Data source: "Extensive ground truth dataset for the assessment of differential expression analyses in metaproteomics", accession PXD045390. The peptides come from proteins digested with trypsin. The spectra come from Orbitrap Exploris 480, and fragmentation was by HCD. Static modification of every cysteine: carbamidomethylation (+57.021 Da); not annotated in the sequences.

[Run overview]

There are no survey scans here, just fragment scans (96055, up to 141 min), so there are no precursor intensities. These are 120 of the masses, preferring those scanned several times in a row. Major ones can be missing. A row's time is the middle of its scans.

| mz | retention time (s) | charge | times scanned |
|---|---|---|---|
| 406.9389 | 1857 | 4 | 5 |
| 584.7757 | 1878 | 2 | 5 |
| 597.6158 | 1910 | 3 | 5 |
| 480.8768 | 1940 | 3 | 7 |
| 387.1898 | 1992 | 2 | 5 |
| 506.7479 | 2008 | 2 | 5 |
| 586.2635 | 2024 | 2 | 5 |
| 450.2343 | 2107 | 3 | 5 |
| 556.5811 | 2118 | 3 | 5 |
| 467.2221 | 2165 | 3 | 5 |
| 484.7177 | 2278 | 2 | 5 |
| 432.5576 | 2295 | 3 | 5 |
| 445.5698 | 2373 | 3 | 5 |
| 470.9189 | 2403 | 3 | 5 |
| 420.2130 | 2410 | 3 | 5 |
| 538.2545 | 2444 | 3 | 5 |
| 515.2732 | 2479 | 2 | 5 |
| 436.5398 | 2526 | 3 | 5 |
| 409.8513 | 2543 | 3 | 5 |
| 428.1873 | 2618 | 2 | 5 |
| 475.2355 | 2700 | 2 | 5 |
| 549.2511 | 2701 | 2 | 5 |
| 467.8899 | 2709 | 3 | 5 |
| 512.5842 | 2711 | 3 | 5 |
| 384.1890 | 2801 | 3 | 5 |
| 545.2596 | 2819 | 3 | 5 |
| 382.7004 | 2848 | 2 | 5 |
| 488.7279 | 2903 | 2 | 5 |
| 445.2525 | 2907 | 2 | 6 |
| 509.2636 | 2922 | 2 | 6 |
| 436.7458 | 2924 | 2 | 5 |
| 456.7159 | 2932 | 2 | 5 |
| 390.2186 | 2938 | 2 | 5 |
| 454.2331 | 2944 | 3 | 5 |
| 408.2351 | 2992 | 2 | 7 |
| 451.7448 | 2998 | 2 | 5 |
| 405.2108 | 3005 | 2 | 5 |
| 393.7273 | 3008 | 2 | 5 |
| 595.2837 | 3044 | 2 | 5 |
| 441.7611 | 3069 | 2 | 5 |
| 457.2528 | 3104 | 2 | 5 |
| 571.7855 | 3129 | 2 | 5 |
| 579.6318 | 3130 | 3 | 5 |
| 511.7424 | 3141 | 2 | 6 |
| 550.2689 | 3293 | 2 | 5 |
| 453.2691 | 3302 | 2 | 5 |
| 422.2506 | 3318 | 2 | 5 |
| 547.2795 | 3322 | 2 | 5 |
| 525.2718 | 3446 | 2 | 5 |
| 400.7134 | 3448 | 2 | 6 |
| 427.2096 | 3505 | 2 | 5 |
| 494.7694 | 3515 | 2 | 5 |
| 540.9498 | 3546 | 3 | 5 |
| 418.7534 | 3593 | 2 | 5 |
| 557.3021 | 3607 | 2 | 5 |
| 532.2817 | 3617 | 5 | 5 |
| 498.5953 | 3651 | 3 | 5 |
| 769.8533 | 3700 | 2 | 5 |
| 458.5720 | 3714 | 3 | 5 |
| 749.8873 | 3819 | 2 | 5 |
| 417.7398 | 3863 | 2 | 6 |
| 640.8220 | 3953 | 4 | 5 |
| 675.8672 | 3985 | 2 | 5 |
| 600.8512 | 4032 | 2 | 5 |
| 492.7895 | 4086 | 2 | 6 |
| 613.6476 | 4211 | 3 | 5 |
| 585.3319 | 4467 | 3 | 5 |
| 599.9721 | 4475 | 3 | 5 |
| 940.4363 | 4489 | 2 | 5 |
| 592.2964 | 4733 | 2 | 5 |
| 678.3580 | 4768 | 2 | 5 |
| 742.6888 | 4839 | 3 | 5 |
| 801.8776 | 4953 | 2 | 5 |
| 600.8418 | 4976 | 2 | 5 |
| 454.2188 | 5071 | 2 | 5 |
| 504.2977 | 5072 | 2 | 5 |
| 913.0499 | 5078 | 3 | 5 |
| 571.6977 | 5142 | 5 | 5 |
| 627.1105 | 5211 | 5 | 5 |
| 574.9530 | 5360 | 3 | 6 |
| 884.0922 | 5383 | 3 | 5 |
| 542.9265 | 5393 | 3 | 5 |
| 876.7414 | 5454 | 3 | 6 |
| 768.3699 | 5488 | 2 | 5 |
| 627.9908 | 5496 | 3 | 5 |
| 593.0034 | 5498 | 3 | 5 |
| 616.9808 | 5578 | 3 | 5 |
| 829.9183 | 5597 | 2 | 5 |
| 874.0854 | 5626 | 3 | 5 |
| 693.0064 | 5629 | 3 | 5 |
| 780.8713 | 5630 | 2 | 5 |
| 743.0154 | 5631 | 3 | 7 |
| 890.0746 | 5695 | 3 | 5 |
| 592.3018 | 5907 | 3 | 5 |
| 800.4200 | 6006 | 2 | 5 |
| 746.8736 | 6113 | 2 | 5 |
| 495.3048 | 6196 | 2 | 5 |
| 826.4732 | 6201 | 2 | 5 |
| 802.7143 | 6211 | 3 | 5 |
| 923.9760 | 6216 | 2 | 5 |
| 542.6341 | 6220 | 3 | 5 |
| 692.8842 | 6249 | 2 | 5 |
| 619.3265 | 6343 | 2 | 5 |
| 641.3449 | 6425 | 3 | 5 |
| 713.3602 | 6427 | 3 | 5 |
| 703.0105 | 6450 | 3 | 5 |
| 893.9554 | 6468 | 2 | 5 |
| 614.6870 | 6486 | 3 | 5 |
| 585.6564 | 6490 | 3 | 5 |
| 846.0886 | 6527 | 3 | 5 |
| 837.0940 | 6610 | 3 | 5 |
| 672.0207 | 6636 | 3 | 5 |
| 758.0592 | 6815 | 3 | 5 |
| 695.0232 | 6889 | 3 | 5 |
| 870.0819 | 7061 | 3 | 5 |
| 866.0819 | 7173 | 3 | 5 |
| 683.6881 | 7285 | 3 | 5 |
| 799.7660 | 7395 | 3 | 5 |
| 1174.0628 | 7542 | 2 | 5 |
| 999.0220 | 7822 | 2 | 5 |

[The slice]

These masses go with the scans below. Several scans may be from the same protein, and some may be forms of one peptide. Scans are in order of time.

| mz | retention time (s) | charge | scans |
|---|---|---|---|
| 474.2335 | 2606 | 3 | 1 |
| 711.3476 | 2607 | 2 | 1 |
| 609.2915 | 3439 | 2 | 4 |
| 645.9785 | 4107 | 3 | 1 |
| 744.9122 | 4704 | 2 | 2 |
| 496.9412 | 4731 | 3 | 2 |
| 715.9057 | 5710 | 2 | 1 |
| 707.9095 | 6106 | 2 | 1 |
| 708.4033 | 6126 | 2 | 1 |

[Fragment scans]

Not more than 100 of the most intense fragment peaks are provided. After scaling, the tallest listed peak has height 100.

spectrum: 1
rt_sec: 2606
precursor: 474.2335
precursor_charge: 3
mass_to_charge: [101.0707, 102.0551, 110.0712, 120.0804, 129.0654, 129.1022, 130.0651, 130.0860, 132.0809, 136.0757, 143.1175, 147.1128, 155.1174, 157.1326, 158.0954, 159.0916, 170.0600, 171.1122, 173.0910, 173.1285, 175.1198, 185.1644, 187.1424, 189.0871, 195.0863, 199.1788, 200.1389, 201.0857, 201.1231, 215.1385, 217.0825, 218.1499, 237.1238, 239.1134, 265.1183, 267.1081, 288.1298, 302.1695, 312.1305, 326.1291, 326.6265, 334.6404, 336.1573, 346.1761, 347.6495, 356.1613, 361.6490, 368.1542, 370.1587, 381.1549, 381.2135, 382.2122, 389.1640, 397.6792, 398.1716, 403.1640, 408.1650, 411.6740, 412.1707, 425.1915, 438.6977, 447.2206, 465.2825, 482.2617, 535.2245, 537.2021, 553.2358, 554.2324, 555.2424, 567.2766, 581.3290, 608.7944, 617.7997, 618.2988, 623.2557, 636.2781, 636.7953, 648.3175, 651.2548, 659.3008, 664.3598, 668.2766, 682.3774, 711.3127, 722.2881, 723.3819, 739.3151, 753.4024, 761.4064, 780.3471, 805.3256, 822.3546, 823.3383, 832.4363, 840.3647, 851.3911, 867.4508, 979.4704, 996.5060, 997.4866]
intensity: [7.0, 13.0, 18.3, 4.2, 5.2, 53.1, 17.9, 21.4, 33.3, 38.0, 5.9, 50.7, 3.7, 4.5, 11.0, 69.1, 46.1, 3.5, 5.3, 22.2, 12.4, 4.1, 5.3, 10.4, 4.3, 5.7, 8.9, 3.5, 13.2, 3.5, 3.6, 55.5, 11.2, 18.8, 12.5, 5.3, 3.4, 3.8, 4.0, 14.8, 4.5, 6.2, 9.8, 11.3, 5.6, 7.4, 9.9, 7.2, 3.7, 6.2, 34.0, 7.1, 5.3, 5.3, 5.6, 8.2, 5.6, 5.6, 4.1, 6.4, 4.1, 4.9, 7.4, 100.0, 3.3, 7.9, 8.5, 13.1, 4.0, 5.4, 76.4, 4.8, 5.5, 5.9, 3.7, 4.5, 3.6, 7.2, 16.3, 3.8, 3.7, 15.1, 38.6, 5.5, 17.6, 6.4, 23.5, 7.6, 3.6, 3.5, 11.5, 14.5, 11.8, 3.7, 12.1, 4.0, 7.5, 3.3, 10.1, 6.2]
Matches: {"WTHENATVTYAK": "almost certain, 99%"}
Labelled peaks:
- y4, 482.2617
- y5, 581.3290
- imm W, 159.0916
- y2, 218.1499
- y1-H2O, 129.1022
- y1, 147.1128
- y6, 682.3774
- imm Y, 136.0757
- y3, 381.2135
- b6, 739.3151
- y1-NH3, 130.0860
- internal-TH, 239.1134
- imm H, 110.0712
- b6-NH3, 722.2881
- b5-NH3, 651.2548
- b5, 668.2766
- b5-NH3^2, 326.1291
- b7-H2O, 822.3546
- y2-NH3, 201.1231
- b4, 554.2324
- imm E, 102.0551
- internal-TY, 265.1183
- b7, 840.3647
- b7-NH3, 823.3383
- internal-TY-CO, 237.1238
- y9, 996.5060
- b6-NH3^2, 361.6490
- internal-TYA, 336.1573
- y2-H2O, 200.1389
- y7, 753.4024
- y8, 867.4508
- internal-THE, 368.1542
- b3, 425.1915
- b5^2, 334.6404
- y11^2 isotope, 618.2988
- b7-H2O^2, 411.6740
- y11^2, 617.7997
- y10^2, 567.2766
- internal-AT, 173.0910
- internal-HE, 267.1081
- y11-H2O^2, 608.7944
- b7-NH3^2, 412.1707
- internal-TVT, 302.1695
- b6^2, 370.1587
- y6-H2O, 664.3598
- b2, 288.1298
- y9-NH3, 979.4704
Probably mixed in: SEENKALSADIDK [z=3] - b2 217.0825, y6 648.3175, b6 659.3008, y7 761.4064, y8 832.4363

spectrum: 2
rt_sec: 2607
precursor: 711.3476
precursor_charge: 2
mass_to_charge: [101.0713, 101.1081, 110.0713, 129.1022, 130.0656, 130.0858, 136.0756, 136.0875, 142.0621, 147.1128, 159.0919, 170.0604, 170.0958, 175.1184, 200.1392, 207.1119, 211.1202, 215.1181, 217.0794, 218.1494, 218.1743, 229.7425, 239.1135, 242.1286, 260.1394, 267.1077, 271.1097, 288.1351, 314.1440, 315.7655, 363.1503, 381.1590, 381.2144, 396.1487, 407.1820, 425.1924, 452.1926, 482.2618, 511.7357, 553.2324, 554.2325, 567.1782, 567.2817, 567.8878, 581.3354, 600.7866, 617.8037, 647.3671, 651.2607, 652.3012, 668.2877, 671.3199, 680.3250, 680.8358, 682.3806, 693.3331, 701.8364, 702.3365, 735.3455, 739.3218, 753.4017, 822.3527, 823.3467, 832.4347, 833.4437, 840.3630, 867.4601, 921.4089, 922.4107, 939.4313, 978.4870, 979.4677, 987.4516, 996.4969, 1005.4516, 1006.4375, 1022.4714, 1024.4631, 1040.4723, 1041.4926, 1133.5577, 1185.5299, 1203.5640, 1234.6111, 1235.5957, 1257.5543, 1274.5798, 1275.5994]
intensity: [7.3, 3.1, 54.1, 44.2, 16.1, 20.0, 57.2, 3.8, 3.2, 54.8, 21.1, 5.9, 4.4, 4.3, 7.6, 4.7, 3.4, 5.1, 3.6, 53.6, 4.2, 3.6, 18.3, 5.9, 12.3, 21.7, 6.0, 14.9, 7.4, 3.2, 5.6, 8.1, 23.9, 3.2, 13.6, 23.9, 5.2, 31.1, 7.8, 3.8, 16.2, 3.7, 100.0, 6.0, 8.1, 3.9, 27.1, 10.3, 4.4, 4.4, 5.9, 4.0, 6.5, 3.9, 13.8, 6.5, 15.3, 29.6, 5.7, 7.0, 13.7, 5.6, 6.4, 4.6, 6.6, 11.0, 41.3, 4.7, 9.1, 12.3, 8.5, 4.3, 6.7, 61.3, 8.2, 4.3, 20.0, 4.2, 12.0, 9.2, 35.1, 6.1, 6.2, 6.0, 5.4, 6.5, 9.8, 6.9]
Matches: {"WTHENATVTYAK isolated at M+1": "almost certain, 99%"}
Labelled peaks:
- y10^2, 567.2817
- y9, 996.4969
- imm Y, 136.0756
- y1, 147.1128
- imm H, 110.0713
- y2, 218.1494
- y1-H2O, 129.1022
- y8, 867.4601
- y10, 1133.5577
- y4, 482.2618
- precursor-NH3^2, 702.3365
- y11^2, 617.8037
- b3, 425.1924
- y3, 381.2144
- internal-HE, 267.1077
- imm W, 159.0919
- y1-NH3, 130.0858
- b9-H2O, 1022.4714
- internal-TH, 239.1135
- b4, 554.2325
- precursor-H2O^2, 701.8364
- b2, 288.1351
- y6, 682.3806
- y7, 753.4017
- b3-H2O, 407.1820
- a2, 260.1394
- b8, 939.4313
- b9, 1040.4723
- b7, 840.3630
- b11, 1274.5798
- b8-NH3, 922.4107
- y9-H2O, 978.4870
- y5, 581.3354
- b9-H2O^2, 511.7357
- y2-H2O, 200.1392
- b6, 739.3218
- b11-NH3, 1257.5543
- b7-NH3, 823.3467
- b10, 1203.5640
- b10-H2O, 1185.5299
- y11, 1234.6111
- b5, 668.2877
- b7-H2O, 822.3527
- b8-H2O, 921.4089
- b5-NH3, 651.2607
- y9-NH3, 979.4677
- internal-TH-CO, 211.1202
- imm K, 101.1081

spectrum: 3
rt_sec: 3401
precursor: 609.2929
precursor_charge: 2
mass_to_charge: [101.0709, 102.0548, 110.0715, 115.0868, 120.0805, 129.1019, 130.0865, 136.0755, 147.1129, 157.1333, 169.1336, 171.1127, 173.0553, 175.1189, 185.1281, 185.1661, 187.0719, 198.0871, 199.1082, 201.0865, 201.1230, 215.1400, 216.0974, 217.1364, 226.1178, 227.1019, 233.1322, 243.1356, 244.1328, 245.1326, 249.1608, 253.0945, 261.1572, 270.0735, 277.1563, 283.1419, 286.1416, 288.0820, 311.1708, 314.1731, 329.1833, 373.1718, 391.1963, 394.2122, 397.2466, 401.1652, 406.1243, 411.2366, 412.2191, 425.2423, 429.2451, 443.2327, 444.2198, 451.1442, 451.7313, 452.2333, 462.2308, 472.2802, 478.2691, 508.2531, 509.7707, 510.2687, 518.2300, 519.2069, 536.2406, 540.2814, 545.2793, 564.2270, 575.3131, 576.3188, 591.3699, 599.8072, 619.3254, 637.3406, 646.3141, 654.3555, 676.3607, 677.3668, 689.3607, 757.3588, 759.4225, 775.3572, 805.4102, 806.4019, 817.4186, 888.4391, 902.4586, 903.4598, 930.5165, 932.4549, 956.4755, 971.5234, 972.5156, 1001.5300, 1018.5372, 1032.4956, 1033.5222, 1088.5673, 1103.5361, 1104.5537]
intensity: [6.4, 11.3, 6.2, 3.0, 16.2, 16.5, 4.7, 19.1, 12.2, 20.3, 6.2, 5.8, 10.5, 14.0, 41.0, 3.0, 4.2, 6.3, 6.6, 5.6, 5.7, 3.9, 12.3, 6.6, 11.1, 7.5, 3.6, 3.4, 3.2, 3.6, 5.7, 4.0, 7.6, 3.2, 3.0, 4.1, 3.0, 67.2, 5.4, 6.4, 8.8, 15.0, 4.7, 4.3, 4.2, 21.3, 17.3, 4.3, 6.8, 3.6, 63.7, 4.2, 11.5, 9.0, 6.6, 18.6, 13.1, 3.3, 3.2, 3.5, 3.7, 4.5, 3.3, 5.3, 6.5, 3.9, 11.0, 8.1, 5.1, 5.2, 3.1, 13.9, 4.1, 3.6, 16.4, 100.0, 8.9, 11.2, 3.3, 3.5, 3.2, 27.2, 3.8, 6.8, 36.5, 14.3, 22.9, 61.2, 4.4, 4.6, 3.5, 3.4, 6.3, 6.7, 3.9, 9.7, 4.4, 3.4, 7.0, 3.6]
Matches: {"DGDLYPQPANK": "almost certain, 99%"}
Labelled peaks:
- y6, 654.3555
- b3, 288.0820
- y4, 429.2451
- y7, 817.4186
- b4, 401.1652
- imm Y, 136.0755
- y1-H2O, 129.1019
- a4, 373.1718
- y1, 147.1129
- b2, 173.0553
- b5, 564.2270
- y2, 261.1572
- y4-NH3, 412.2191
- imm Q, 101.0709
- y1-NH3, 130.0865
- y4-H2O, 411.2366
- internal-PAN, 283.1419
- y5-NH3, 540.2814
- internal-PQPAN, 508.2531
- b3-H2O, 270.0735
- internal-GDL, 286.1416
Probably mixed in: LAEPETIASER [z=2] - y1 175.1189, b2 185.1281, b3 314.1731, y4 462.2308, y5 575.3131, y6 676.3607, y8 902.4586

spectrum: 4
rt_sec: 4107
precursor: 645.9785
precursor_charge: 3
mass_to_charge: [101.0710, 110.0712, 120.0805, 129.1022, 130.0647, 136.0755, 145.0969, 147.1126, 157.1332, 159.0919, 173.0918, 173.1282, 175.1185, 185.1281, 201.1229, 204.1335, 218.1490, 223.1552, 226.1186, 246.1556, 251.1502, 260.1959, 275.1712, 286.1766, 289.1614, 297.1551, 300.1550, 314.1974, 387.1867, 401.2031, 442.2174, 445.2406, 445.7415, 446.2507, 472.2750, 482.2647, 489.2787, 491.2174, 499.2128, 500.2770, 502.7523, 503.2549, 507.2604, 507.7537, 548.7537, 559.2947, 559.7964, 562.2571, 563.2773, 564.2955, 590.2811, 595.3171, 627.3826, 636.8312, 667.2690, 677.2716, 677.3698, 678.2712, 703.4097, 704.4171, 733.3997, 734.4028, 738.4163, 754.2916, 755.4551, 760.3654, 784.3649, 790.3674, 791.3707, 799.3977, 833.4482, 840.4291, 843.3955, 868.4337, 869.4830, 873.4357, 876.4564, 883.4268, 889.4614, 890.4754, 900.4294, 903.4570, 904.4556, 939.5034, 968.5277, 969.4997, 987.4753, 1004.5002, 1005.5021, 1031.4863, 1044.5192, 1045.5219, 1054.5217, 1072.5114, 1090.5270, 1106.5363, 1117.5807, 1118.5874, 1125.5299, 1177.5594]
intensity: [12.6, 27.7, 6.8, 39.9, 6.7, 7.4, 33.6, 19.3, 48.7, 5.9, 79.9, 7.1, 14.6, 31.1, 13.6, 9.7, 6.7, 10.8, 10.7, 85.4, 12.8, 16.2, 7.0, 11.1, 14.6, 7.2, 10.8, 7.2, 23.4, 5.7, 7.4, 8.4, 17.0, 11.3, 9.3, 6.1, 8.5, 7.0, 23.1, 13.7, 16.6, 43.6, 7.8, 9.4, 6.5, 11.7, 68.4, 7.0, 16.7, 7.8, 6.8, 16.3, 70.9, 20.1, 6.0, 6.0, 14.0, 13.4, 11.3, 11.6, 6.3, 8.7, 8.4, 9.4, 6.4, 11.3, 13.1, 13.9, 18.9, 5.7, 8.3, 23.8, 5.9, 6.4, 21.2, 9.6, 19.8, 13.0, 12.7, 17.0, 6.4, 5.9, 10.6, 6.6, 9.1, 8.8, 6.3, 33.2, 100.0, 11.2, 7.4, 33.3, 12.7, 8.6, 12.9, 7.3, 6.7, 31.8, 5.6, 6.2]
Matches: {"HLDDDASKDVYGITMAGK": "highly likely, 90%"}
Labelled peaks:
- y1-H2O, 129.1022
- imm H, 110.0712
- y8, 840.4291
- b9^2, 499.2128
- y1, 147.1126
- y7, 677.3698
- b2, 251.1502
- y10, 1054.5217
- a2, 223.1552
- y2, 204.1335
- b7, 754.2916
- y5, 507.2604
- imm Y, 136.0755
- y3, 275.1712
- y9, 939.5034
- b10^2, 548.7537
- b6, 667.2690
- y16^2, 843.3955

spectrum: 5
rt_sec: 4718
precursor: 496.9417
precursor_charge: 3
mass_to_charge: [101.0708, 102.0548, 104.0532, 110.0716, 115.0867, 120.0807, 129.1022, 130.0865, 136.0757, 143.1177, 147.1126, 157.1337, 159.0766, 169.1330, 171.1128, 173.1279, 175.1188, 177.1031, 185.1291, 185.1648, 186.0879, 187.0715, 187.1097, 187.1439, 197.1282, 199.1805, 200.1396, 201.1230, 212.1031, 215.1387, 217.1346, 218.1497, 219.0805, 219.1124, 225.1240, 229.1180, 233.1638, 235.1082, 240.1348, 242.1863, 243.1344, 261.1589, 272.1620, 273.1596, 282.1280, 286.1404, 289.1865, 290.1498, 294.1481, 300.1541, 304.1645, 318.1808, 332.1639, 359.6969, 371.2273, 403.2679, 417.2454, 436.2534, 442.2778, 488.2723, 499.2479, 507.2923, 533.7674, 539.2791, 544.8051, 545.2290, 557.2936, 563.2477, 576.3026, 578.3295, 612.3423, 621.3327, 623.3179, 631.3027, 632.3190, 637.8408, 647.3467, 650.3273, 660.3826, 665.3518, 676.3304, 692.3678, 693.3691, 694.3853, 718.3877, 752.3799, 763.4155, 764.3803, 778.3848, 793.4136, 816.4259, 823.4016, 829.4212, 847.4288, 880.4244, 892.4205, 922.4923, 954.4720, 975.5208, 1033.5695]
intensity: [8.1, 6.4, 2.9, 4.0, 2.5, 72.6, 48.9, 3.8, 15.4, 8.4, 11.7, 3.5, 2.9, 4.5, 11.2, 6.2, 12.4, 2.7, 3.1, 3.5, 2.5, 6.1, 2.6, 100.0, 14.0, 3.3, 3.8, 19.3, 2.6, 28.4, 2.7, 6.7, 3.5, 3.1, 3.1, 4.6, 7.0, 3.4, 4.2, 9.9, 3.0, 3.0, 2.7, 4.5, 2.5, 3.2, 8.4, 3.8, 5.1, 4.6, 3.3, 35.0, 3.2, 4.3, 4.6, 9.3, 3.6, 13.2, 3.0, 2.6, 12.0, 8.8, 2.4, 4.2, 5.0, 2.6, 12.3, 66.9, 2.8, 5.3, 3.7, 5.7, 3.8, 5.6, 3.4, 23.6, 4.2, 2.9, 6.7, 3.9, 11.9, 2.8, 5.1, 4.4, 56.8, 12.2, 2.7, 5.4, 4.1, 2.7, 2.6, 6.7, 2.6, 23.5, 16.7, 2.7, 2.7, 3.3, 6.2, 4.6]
Matches: {"TLGELKEPGFLER": "almost certain, 99%"}
Labelled peaks:
- a2, 187.1439
- imm F, 120.0807
- y6, 718.3877
- b2, 215.1387
- y11^2, 637.8408
- y7, 847.4288
- b2-H2O, 197.1282
- y1, 175.1188
- imm E, 102.0548
- y8, 975.5208
- y5, 621.3327
- y9^2, 544.8051
- internal-LGE, 300.1541
- internal-ELK, 371.2273
- y12^2, 694.3853
- y6^2, 359.6969
- y3, 417.2454
- y2, 304.1645
- b3, 272.1620
- y8^2, 488.2723
- y7-H2O, 829.4212
Probably mixed in: LGFLPGDM[Oxidation]K [z=2] - y1 147.1126, b2 171.1128, y2 294.1481, b3 318.1808, y5 563.2477, y6 676.3304, y7 823.4016, y8 880.4244

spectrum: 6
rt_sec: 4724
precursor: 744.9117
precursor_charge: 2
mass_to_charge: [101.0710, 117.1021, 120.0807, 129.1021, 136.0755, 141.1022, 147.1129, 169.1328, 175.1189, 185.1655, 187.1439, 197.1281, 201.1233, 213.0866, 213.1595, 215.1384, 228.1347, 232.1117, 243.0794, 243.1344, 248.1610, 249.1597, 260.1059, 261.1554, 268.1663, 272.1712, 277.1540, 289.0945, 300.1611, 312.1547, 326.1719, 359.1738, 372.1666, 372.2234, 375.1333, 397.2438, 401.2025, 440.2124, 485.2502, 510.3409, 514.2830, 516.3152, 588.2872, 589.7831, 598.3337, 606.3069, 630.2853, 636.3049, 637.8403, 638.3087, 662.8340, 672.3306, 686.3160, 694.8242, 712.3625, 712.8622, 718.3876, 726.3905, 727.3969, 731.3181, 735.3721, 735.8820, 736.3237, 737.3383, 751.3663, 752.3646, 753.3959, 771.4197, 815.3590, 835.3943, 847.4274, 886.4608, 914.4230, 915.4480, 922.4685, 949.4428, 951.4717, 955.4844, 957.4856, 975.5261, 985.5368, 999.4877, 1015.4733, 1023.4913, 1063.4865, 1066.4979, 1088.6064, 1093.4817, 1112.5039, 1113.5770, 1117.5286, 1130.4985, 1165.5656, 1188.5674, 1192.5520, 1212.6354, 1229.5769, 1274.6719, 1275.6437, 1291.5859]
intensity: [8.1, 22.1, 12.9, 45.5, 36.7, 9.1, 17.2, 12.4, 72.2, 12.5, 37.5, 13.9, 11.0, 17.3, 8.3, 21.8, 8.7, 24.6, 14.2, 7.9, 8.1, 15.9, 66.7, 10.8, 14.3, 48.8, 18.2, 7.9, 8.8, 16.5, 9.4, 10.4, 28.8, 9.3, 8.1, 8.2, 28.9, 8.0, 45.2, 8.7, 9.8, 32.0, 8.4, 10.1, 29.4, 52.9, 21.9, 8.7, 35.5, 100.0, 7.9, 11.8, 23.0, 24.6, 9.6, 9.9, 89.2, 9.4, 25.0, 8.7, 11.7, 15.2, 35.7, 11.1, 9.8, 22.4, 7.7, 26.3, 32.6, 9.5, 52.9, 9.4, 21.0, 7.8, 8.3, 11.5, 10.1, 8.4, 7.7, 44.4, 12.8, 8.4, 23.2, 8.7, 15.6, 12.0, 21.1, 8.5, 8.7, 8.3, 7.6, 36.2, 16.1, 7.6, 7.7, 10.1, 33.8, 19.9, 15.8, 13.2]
Same neutral mass as scan 5, at another charge and at about the same time. Shared peaks include scan 5's b2, y1, y6, y7, y8 and y11^2.
Matches: {"TLGELKEPGFLER": "highly likely, 90%"}
Labelled peaks:
- y6, 718.3876
- y1, 175.1189
- y7, 847.4274
- y8, 975.5261
- a2, 187.1439
- y11^2, 637.8403
- b4, 401.2025
- b7, 771.4197
- b2, 215.1384
- y9, 1088.6064
- y11, 1274.6719
- b2-H2O, 197.1281
- imm F, 120.0807
- b5, 514.2830
Probably mixed in: VCVDTVESGFM[Oxidation]TK [z=2] - y1 147.1129, y2 248.1610, b2 260.1059, b3 359.1738, y6 686.3160, y7 815.3590, y8 914.4230, y9 1015.4733, y10 1130.4985, y11 1229.5769

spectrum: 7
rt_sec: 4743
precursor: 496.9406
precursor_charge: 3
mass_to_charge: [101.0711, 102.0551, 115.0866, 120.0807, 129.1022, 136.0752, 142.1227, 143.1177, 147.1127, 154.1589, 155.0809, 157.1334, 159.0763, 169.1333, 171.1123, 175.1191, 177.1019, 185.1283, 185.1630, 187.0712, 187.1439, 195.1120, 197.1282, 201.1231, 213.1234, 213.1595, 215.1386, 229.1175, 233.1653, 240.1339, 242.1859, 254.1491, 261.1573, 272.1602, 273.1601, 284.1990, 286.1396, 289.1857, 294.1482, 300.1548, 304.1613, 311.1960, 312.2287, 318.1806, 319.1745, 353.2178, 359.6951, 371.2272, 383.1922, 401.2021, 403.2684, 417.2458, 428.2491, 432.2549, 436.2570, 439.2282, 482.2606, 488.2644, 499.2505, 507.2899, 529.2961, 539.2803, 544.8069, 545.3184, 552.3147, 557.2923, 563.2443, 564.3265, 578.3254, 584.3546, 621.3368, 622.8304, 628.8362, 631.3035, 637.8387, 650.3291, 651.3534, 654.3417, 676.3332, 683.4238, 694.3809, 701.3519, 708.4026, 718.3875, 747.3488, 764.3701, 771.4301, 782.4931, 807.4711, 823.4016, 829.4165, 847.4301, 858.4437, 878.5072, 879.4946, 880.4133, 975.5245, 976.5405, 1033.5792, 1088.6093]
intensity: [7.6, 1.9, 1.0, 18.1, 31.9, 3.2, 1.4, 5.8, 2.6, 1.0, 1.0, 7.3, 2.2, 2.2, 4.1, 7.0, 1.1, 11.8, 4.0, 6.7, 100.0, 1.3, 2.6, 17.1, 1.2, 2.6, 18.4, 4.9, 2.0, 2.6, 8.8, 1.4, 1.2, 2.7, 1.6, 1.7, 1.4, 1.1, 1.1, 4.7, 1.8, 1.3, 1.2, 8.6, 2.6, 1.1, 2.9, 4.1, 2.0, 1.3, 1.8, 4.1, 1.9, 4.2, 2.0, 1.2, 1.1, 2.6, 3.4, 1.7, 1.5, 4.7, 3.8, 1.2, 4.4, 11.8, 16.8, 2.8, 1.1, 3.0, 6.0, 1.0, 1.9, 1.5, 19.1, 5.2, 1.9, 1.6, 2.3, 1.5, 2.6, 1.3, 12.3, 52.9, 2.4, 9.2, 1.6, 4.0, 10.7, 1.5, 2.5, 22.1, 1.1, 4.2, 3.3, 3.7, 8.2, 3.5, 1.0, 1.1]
Same precursor as scan 5 and at about the same time. The peaks in common include scan 5's y6, y6^2, y7, y8, y8^2, y9^2, y11^2 and y12^2.
Matches: {"TLGELKEPGFLER": "almost certain, 99%"}
Labelled peaks:
- a2, 187.1439
- y6, 718.3875
- y7, 847.4301
- y11^2, 637.8387
- b2, 215.1386
- imm F, 120.0807
- internal-LK, 242.1859
- internal-GFL, 318.1806
- y8, 975.5245
- y1, 175.1191
- internal-GE, 187.0712
- y5, 621.3368
- internal-LG-CO, 143.1177
- internal-LGE, 300.1548
- internal-ELK, 371.2272
- y3, 417.2458
- internal-LG, 171.1123
- y9^2, 544.8069
- y6^2, 359.6951
- b3, 272.1602
- b2-H2O, 197.1282
- y12^2, 694.3809
- y8^2, 488.2644
- y7-H2O, 829.4165
- internal-GE-CO, 159.0763
- internal-FL-CO, 233.1653
- b4-H2O, 383.1922
- y11-H2O^2, 628.8362
- internal-GELK, 428.2491
- imm E, 102.0551
- y2, 304.1613
- b7, 771.4301
- b3-H2O, 254.1491
- b4, 401.2021
- internal-FL, 261.1573
- y9, 1088.6093
- internal-ELK-H2O, 353.2178
- internal-PG, 155.0809
Probably mixed in: IAVGVLTYR [z=2] - b2 185.1283, b3 284.1990, y3 439.2282, y4 552.3147, y6 708.4026, y7 807.4711, y8 878.5072

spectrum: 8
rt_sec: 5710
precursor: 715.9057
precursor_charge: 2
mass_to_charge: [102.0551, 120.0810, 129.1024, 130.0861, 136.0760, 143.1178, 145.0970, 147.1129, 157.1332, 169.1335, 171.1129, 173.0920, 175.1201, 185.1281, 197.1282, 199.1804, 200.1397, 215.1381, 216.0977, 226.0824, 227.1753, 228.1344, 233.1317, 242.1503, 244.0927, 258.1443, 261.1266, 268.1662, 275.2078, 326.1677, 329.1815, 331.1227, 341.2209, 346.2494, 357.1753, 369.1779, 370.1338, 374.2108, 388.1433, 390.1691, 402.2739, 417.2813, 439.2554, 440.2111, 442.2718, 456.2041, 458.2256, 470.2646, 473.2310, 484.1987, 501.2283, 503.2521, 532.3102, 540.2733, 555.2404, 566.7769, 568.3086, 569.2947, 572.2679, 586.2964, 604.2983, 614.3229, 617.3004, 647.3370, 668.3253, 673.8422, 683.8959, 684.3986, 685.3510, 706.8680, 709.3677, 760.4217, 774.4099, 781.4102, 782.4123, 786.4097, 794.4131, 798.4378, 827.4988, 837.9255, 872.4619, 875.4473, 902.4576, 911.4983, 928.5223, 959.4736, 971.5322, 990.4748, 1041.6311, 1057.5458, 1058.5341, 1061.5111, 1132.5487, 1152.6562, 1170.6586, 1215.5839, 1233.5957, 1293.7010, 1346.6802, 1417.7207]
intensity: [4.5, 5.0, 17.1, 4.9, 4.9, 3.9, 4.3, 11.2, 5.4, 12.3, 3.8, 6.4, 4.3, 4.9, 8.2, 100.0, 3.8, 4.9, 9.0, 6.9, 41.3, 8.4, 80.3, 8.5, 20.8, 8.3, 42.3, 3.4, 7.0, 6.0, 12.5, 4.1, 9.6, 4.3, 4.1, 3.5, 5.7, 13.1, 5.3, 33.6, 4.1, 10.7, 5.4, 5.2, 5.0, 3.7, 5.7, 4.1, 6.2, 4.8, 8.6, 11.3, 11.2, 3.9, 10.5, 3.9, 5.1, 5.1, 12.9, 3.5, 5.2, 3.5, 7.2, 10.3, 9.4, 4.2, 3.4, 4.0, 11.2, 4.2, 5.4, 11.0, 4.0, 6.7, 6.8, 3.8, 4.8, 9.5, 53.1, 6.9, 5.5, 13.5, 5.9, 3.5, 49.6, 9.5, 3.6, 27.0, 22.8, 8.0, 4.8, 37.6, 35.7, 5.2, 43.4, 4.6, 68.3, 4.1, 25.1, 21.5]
Matches: {"M[Oxidation]IELTPSQIAALK": "highly likely, 90%"}
Labelled peaks:
- a2, 233.1317
- y8, 827.4988
- b2, 261.1266
- b3, 390.1691
- y10, 1041.6311
- y1-H2O, 129.1024
- internal-SQI, 329.1815
- b4, 503.2521
- y1, 147.1129
- b2-CH4SO, 197.1282
- b4-CH4SO, 439.2554
- y11-H2O, 1152.6562
- b5, 604.2983
- internal-PSQIAA, 568.3086
- y1-NH3, 130.0861
- imm E, 102.0551
- y4, 402.2739
- precursor-CH4SO^2 isotope, 684.3986
- b5-H2O, 586.2964
- precursor-CH4SO^2, 683.8959
Probably mixed in: ILNESGLAITAADDLDDAAKK [z=3] - b2 227.1753, y2 275.2078, b3 341.2209, y4 417.2813, y5 532.3102, y6 647.3370, y7 760.4217, b8 798.4378, y8 875.4473, y9 990.4748, y10 1061.5111, y11 1132.5487, y12 1233.5957, y13 1346.6802, y14 1417.7207

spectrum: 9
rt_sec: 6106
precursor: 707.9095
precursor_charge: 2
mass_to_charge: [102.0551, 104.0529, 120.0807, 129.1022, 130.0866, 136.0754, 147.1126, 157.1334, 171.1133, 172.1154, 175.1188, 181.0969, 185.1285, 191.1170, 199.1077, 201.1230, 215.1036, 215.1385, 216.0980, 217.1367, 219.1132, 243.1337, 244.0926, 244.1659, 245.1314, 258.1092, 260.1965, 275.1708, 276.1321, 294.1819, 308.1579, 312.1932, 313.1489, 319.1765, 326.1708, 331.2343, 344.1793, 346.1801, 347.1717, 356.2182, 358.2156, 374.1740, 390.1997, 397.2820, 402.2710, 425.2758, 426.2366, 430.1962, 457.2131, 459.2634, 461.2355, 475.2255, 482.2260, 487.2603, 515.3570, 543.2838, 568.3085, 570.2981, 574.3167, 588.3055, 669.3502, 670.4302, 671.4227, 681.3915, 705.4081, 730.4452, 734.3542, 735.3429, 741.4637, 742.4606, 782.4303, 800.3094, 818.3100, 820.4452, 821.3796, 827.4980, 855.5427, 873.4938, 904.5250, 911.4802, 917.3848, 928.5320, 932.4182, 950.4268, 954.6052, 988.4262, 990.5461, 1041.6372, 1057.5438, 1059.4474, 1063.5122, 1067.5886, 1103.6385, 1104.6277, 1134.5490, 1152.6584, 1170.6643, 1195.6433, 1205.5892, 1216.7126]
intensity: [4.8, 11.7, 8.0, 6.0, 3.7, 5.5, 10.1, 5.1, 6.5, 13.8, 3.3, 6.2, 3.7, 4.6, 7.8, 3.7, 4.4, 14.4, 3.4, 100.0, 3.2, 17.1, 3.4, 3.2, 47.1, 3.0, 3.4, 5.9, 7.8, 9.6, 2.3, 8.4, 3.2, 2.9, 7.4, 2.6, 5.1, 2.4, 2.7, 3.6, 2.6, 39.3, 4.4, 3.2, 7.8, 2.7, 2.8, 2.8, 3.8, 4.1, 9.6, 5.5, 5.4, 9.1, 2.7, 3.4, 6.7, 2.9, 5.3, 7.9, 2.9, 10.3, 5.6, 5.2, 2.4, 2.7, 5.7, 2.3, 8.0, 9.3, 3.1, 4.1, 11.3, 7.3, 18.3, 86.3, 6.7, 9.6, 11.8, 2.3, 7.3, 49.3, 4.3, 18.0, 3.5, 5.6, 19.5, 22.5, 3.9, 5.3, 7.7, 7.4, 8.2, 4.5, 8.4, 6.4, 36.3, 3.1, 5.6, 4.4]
Relative to scan 8, this peptide measures about 15.99 Da lighter. The peaks in common include that scan's y1, y4, y8 and y10. Shifted by that mass: that scan's b2 to 245.1314, b3 to 374.1740, b4 to 487.2603, b5 to 588.3055.
Matches: {"MIELTPSQIAALK": "highly likely, 90%"}
Labelled peaks:
- a2, 217.1367
- y8, 827.4980
- b2, 245.1314
- b3, 374.1740
- y11, 1170.6643
- y10, 1041.6372
- internal-IE, 243.1337
- internal-LT, 215.1385
- imm M, 104.0529
- y1, 147.1126
- internal-LTP-H2O, 294.1819
- b4, 487.2603
- internal-LTP, 312.1932
- b5, 588.3055
- internal-TP, 199.1077
- y4, 402.2710
- internal-ELT-H2O, 326.1708
- internal-PSQIAA, 568.3085
- internal-TP-CO, 171.1133
- y11-H2O, 1152.6584
- internal-TP-H2O, 181.0969
- y1-H2O, 129.1022
- internal-IA-CO, 157.1334
- internal-ELT, 344.1793
- imm E, 102.0551
- a4, 459.2634
- internal-IA, 185.1285
- y1-NH3, 130.0866
- internal-IEL, 356.2182
- y2, 260.1965
- internal-SQ, 216.0980
- internal-PSQ, 313.1489
- b5-H2O, 570.2981
- internal-PSQI, 426.2366
- y7, 730.4452
- y5, 515.3570
- y3, 331.2343
- a3, 346.1801
Probably mixed in: VDGDSESQVAAIESCIADGAK [z=3] - b2 215.1036, y3 275.1708, y4 390.1997, y5 461.2355, y6 574.3167, y7 734.3542, b8 818.3100, y8 821.3796, b9 917.3848, y9 950.4268, b10 988.4262, y10 1063.5122, y11 1134.5490, y12 1205.5892

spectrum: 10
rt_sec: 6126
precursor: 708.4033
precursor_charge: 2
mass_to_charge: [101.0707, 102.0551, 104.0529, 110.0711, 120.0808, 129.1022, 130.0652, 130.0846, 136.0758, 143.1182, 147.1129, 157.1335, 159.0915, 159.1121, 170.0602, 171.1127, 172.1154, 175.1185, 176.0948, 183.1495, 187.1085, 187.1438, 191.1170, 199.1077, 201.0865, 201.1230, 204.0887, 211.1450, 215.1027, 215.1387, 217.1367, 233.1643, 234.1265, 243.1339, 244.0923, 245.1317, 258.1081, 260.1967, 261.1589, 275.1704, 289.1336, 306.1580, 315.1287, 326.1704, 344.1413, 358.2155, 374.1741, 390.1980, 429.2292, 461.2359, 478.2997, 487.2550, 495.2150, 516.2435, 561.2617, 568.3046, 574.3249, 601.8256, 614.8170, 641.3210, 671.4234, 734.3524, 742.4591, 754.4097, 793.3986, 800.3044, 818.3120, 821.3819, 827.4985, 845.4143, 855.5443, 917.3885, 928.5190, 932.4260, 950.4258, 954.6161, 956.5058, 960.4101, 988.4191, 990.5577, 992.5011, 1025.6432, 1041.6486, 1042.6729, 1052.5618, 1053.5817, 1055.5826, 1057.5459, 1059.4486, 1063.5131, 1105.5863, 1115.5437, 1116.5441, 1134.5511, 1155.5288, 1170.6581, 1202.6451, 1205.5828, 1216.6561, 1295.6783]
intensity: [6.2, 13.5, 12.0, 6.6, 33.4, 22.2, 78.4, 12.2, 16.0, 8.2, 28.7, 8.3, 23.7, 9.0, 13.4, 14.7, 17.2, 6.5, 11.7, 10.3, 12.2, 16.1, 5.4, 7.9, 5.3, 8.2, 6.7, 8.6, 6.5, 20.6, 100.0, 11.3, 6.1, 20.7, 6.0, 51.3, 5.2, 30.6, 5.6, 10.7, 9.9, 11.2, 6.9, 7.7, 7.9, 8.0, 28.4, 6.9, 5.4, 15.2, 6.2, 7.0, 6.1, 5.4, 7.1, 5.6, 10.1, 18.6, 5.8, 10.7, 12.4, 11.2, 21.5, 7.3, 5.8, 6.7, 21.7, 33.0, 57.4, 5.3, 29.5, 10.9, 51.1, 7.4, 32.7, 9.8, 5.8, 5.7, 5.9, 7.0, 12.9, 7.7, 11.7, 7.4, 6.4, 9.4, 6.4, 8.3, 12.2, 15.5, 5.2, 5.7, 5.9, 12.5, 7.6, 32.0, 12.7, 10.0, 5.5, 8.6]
Matches: {"MIELTPSQIAALK isolated at M+1": "almost certain, 99%"}
Labelled peaks:
- a2, 217.1367
- y8, 827.4985
- b2, 245.1317
- y2, 260.1967
- y1, 147.1129
- b3, 374.1741
- y1-H2O, 129.1022
- imm E, 102.0551
- y1-NH3, 130.0846
- imm M, 104.0529
- b4, 487.2550
- imm Q, 101.0707
- internal-PSQIAA, 568.3046

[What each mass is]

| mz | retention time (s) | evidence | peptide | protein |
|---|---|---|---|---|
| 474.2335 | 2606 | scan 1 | WTHENATVTYAK | Uncharacterized protein (Q1MB90) |
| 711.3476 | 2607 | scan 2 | WTHENATVTYAK isolated at M+1 | Uncharacterized protein (Q1MB90) |
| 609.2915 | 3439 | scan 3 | DGDLYPQPANK | Uncharacterized protein (Q1MB90) |
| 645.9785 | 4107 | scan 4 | HLDDDASKDVYGITMAGK | Uncharacterized protein (Q1MB90) |
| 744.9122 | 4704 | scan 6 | TLGELKEPGFLER | Uncharacterized protein (Q1MB90) |
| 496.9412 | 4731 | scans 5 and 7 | TLGELKEPGFLER | Uncharacterized protein (Q1MB90) |
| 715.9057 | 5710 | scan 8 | M[Oxidation]IELTPSQIAALK | Uncharacterized protein (Q1MB90) |
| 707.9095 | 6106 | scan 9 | MIELTPSQIAALK | Uncharacterized protein (Q1MB90) |
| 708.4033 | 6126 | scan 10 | MIELTPSQIAALK isolated at M+1 | Uncharacterized protein (Q1MB90) |

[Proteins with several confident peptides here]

- Scans 1, 2, 3, 4, 5, 6, 7, 8, 9 and 10: 5 peptides of Uncharacterized protein (RL4305, Q1MB90, Rhizobium johnstonii). These scans cover residues 1-13, 17-39, 57-69 and 71-88 of its 95 residues.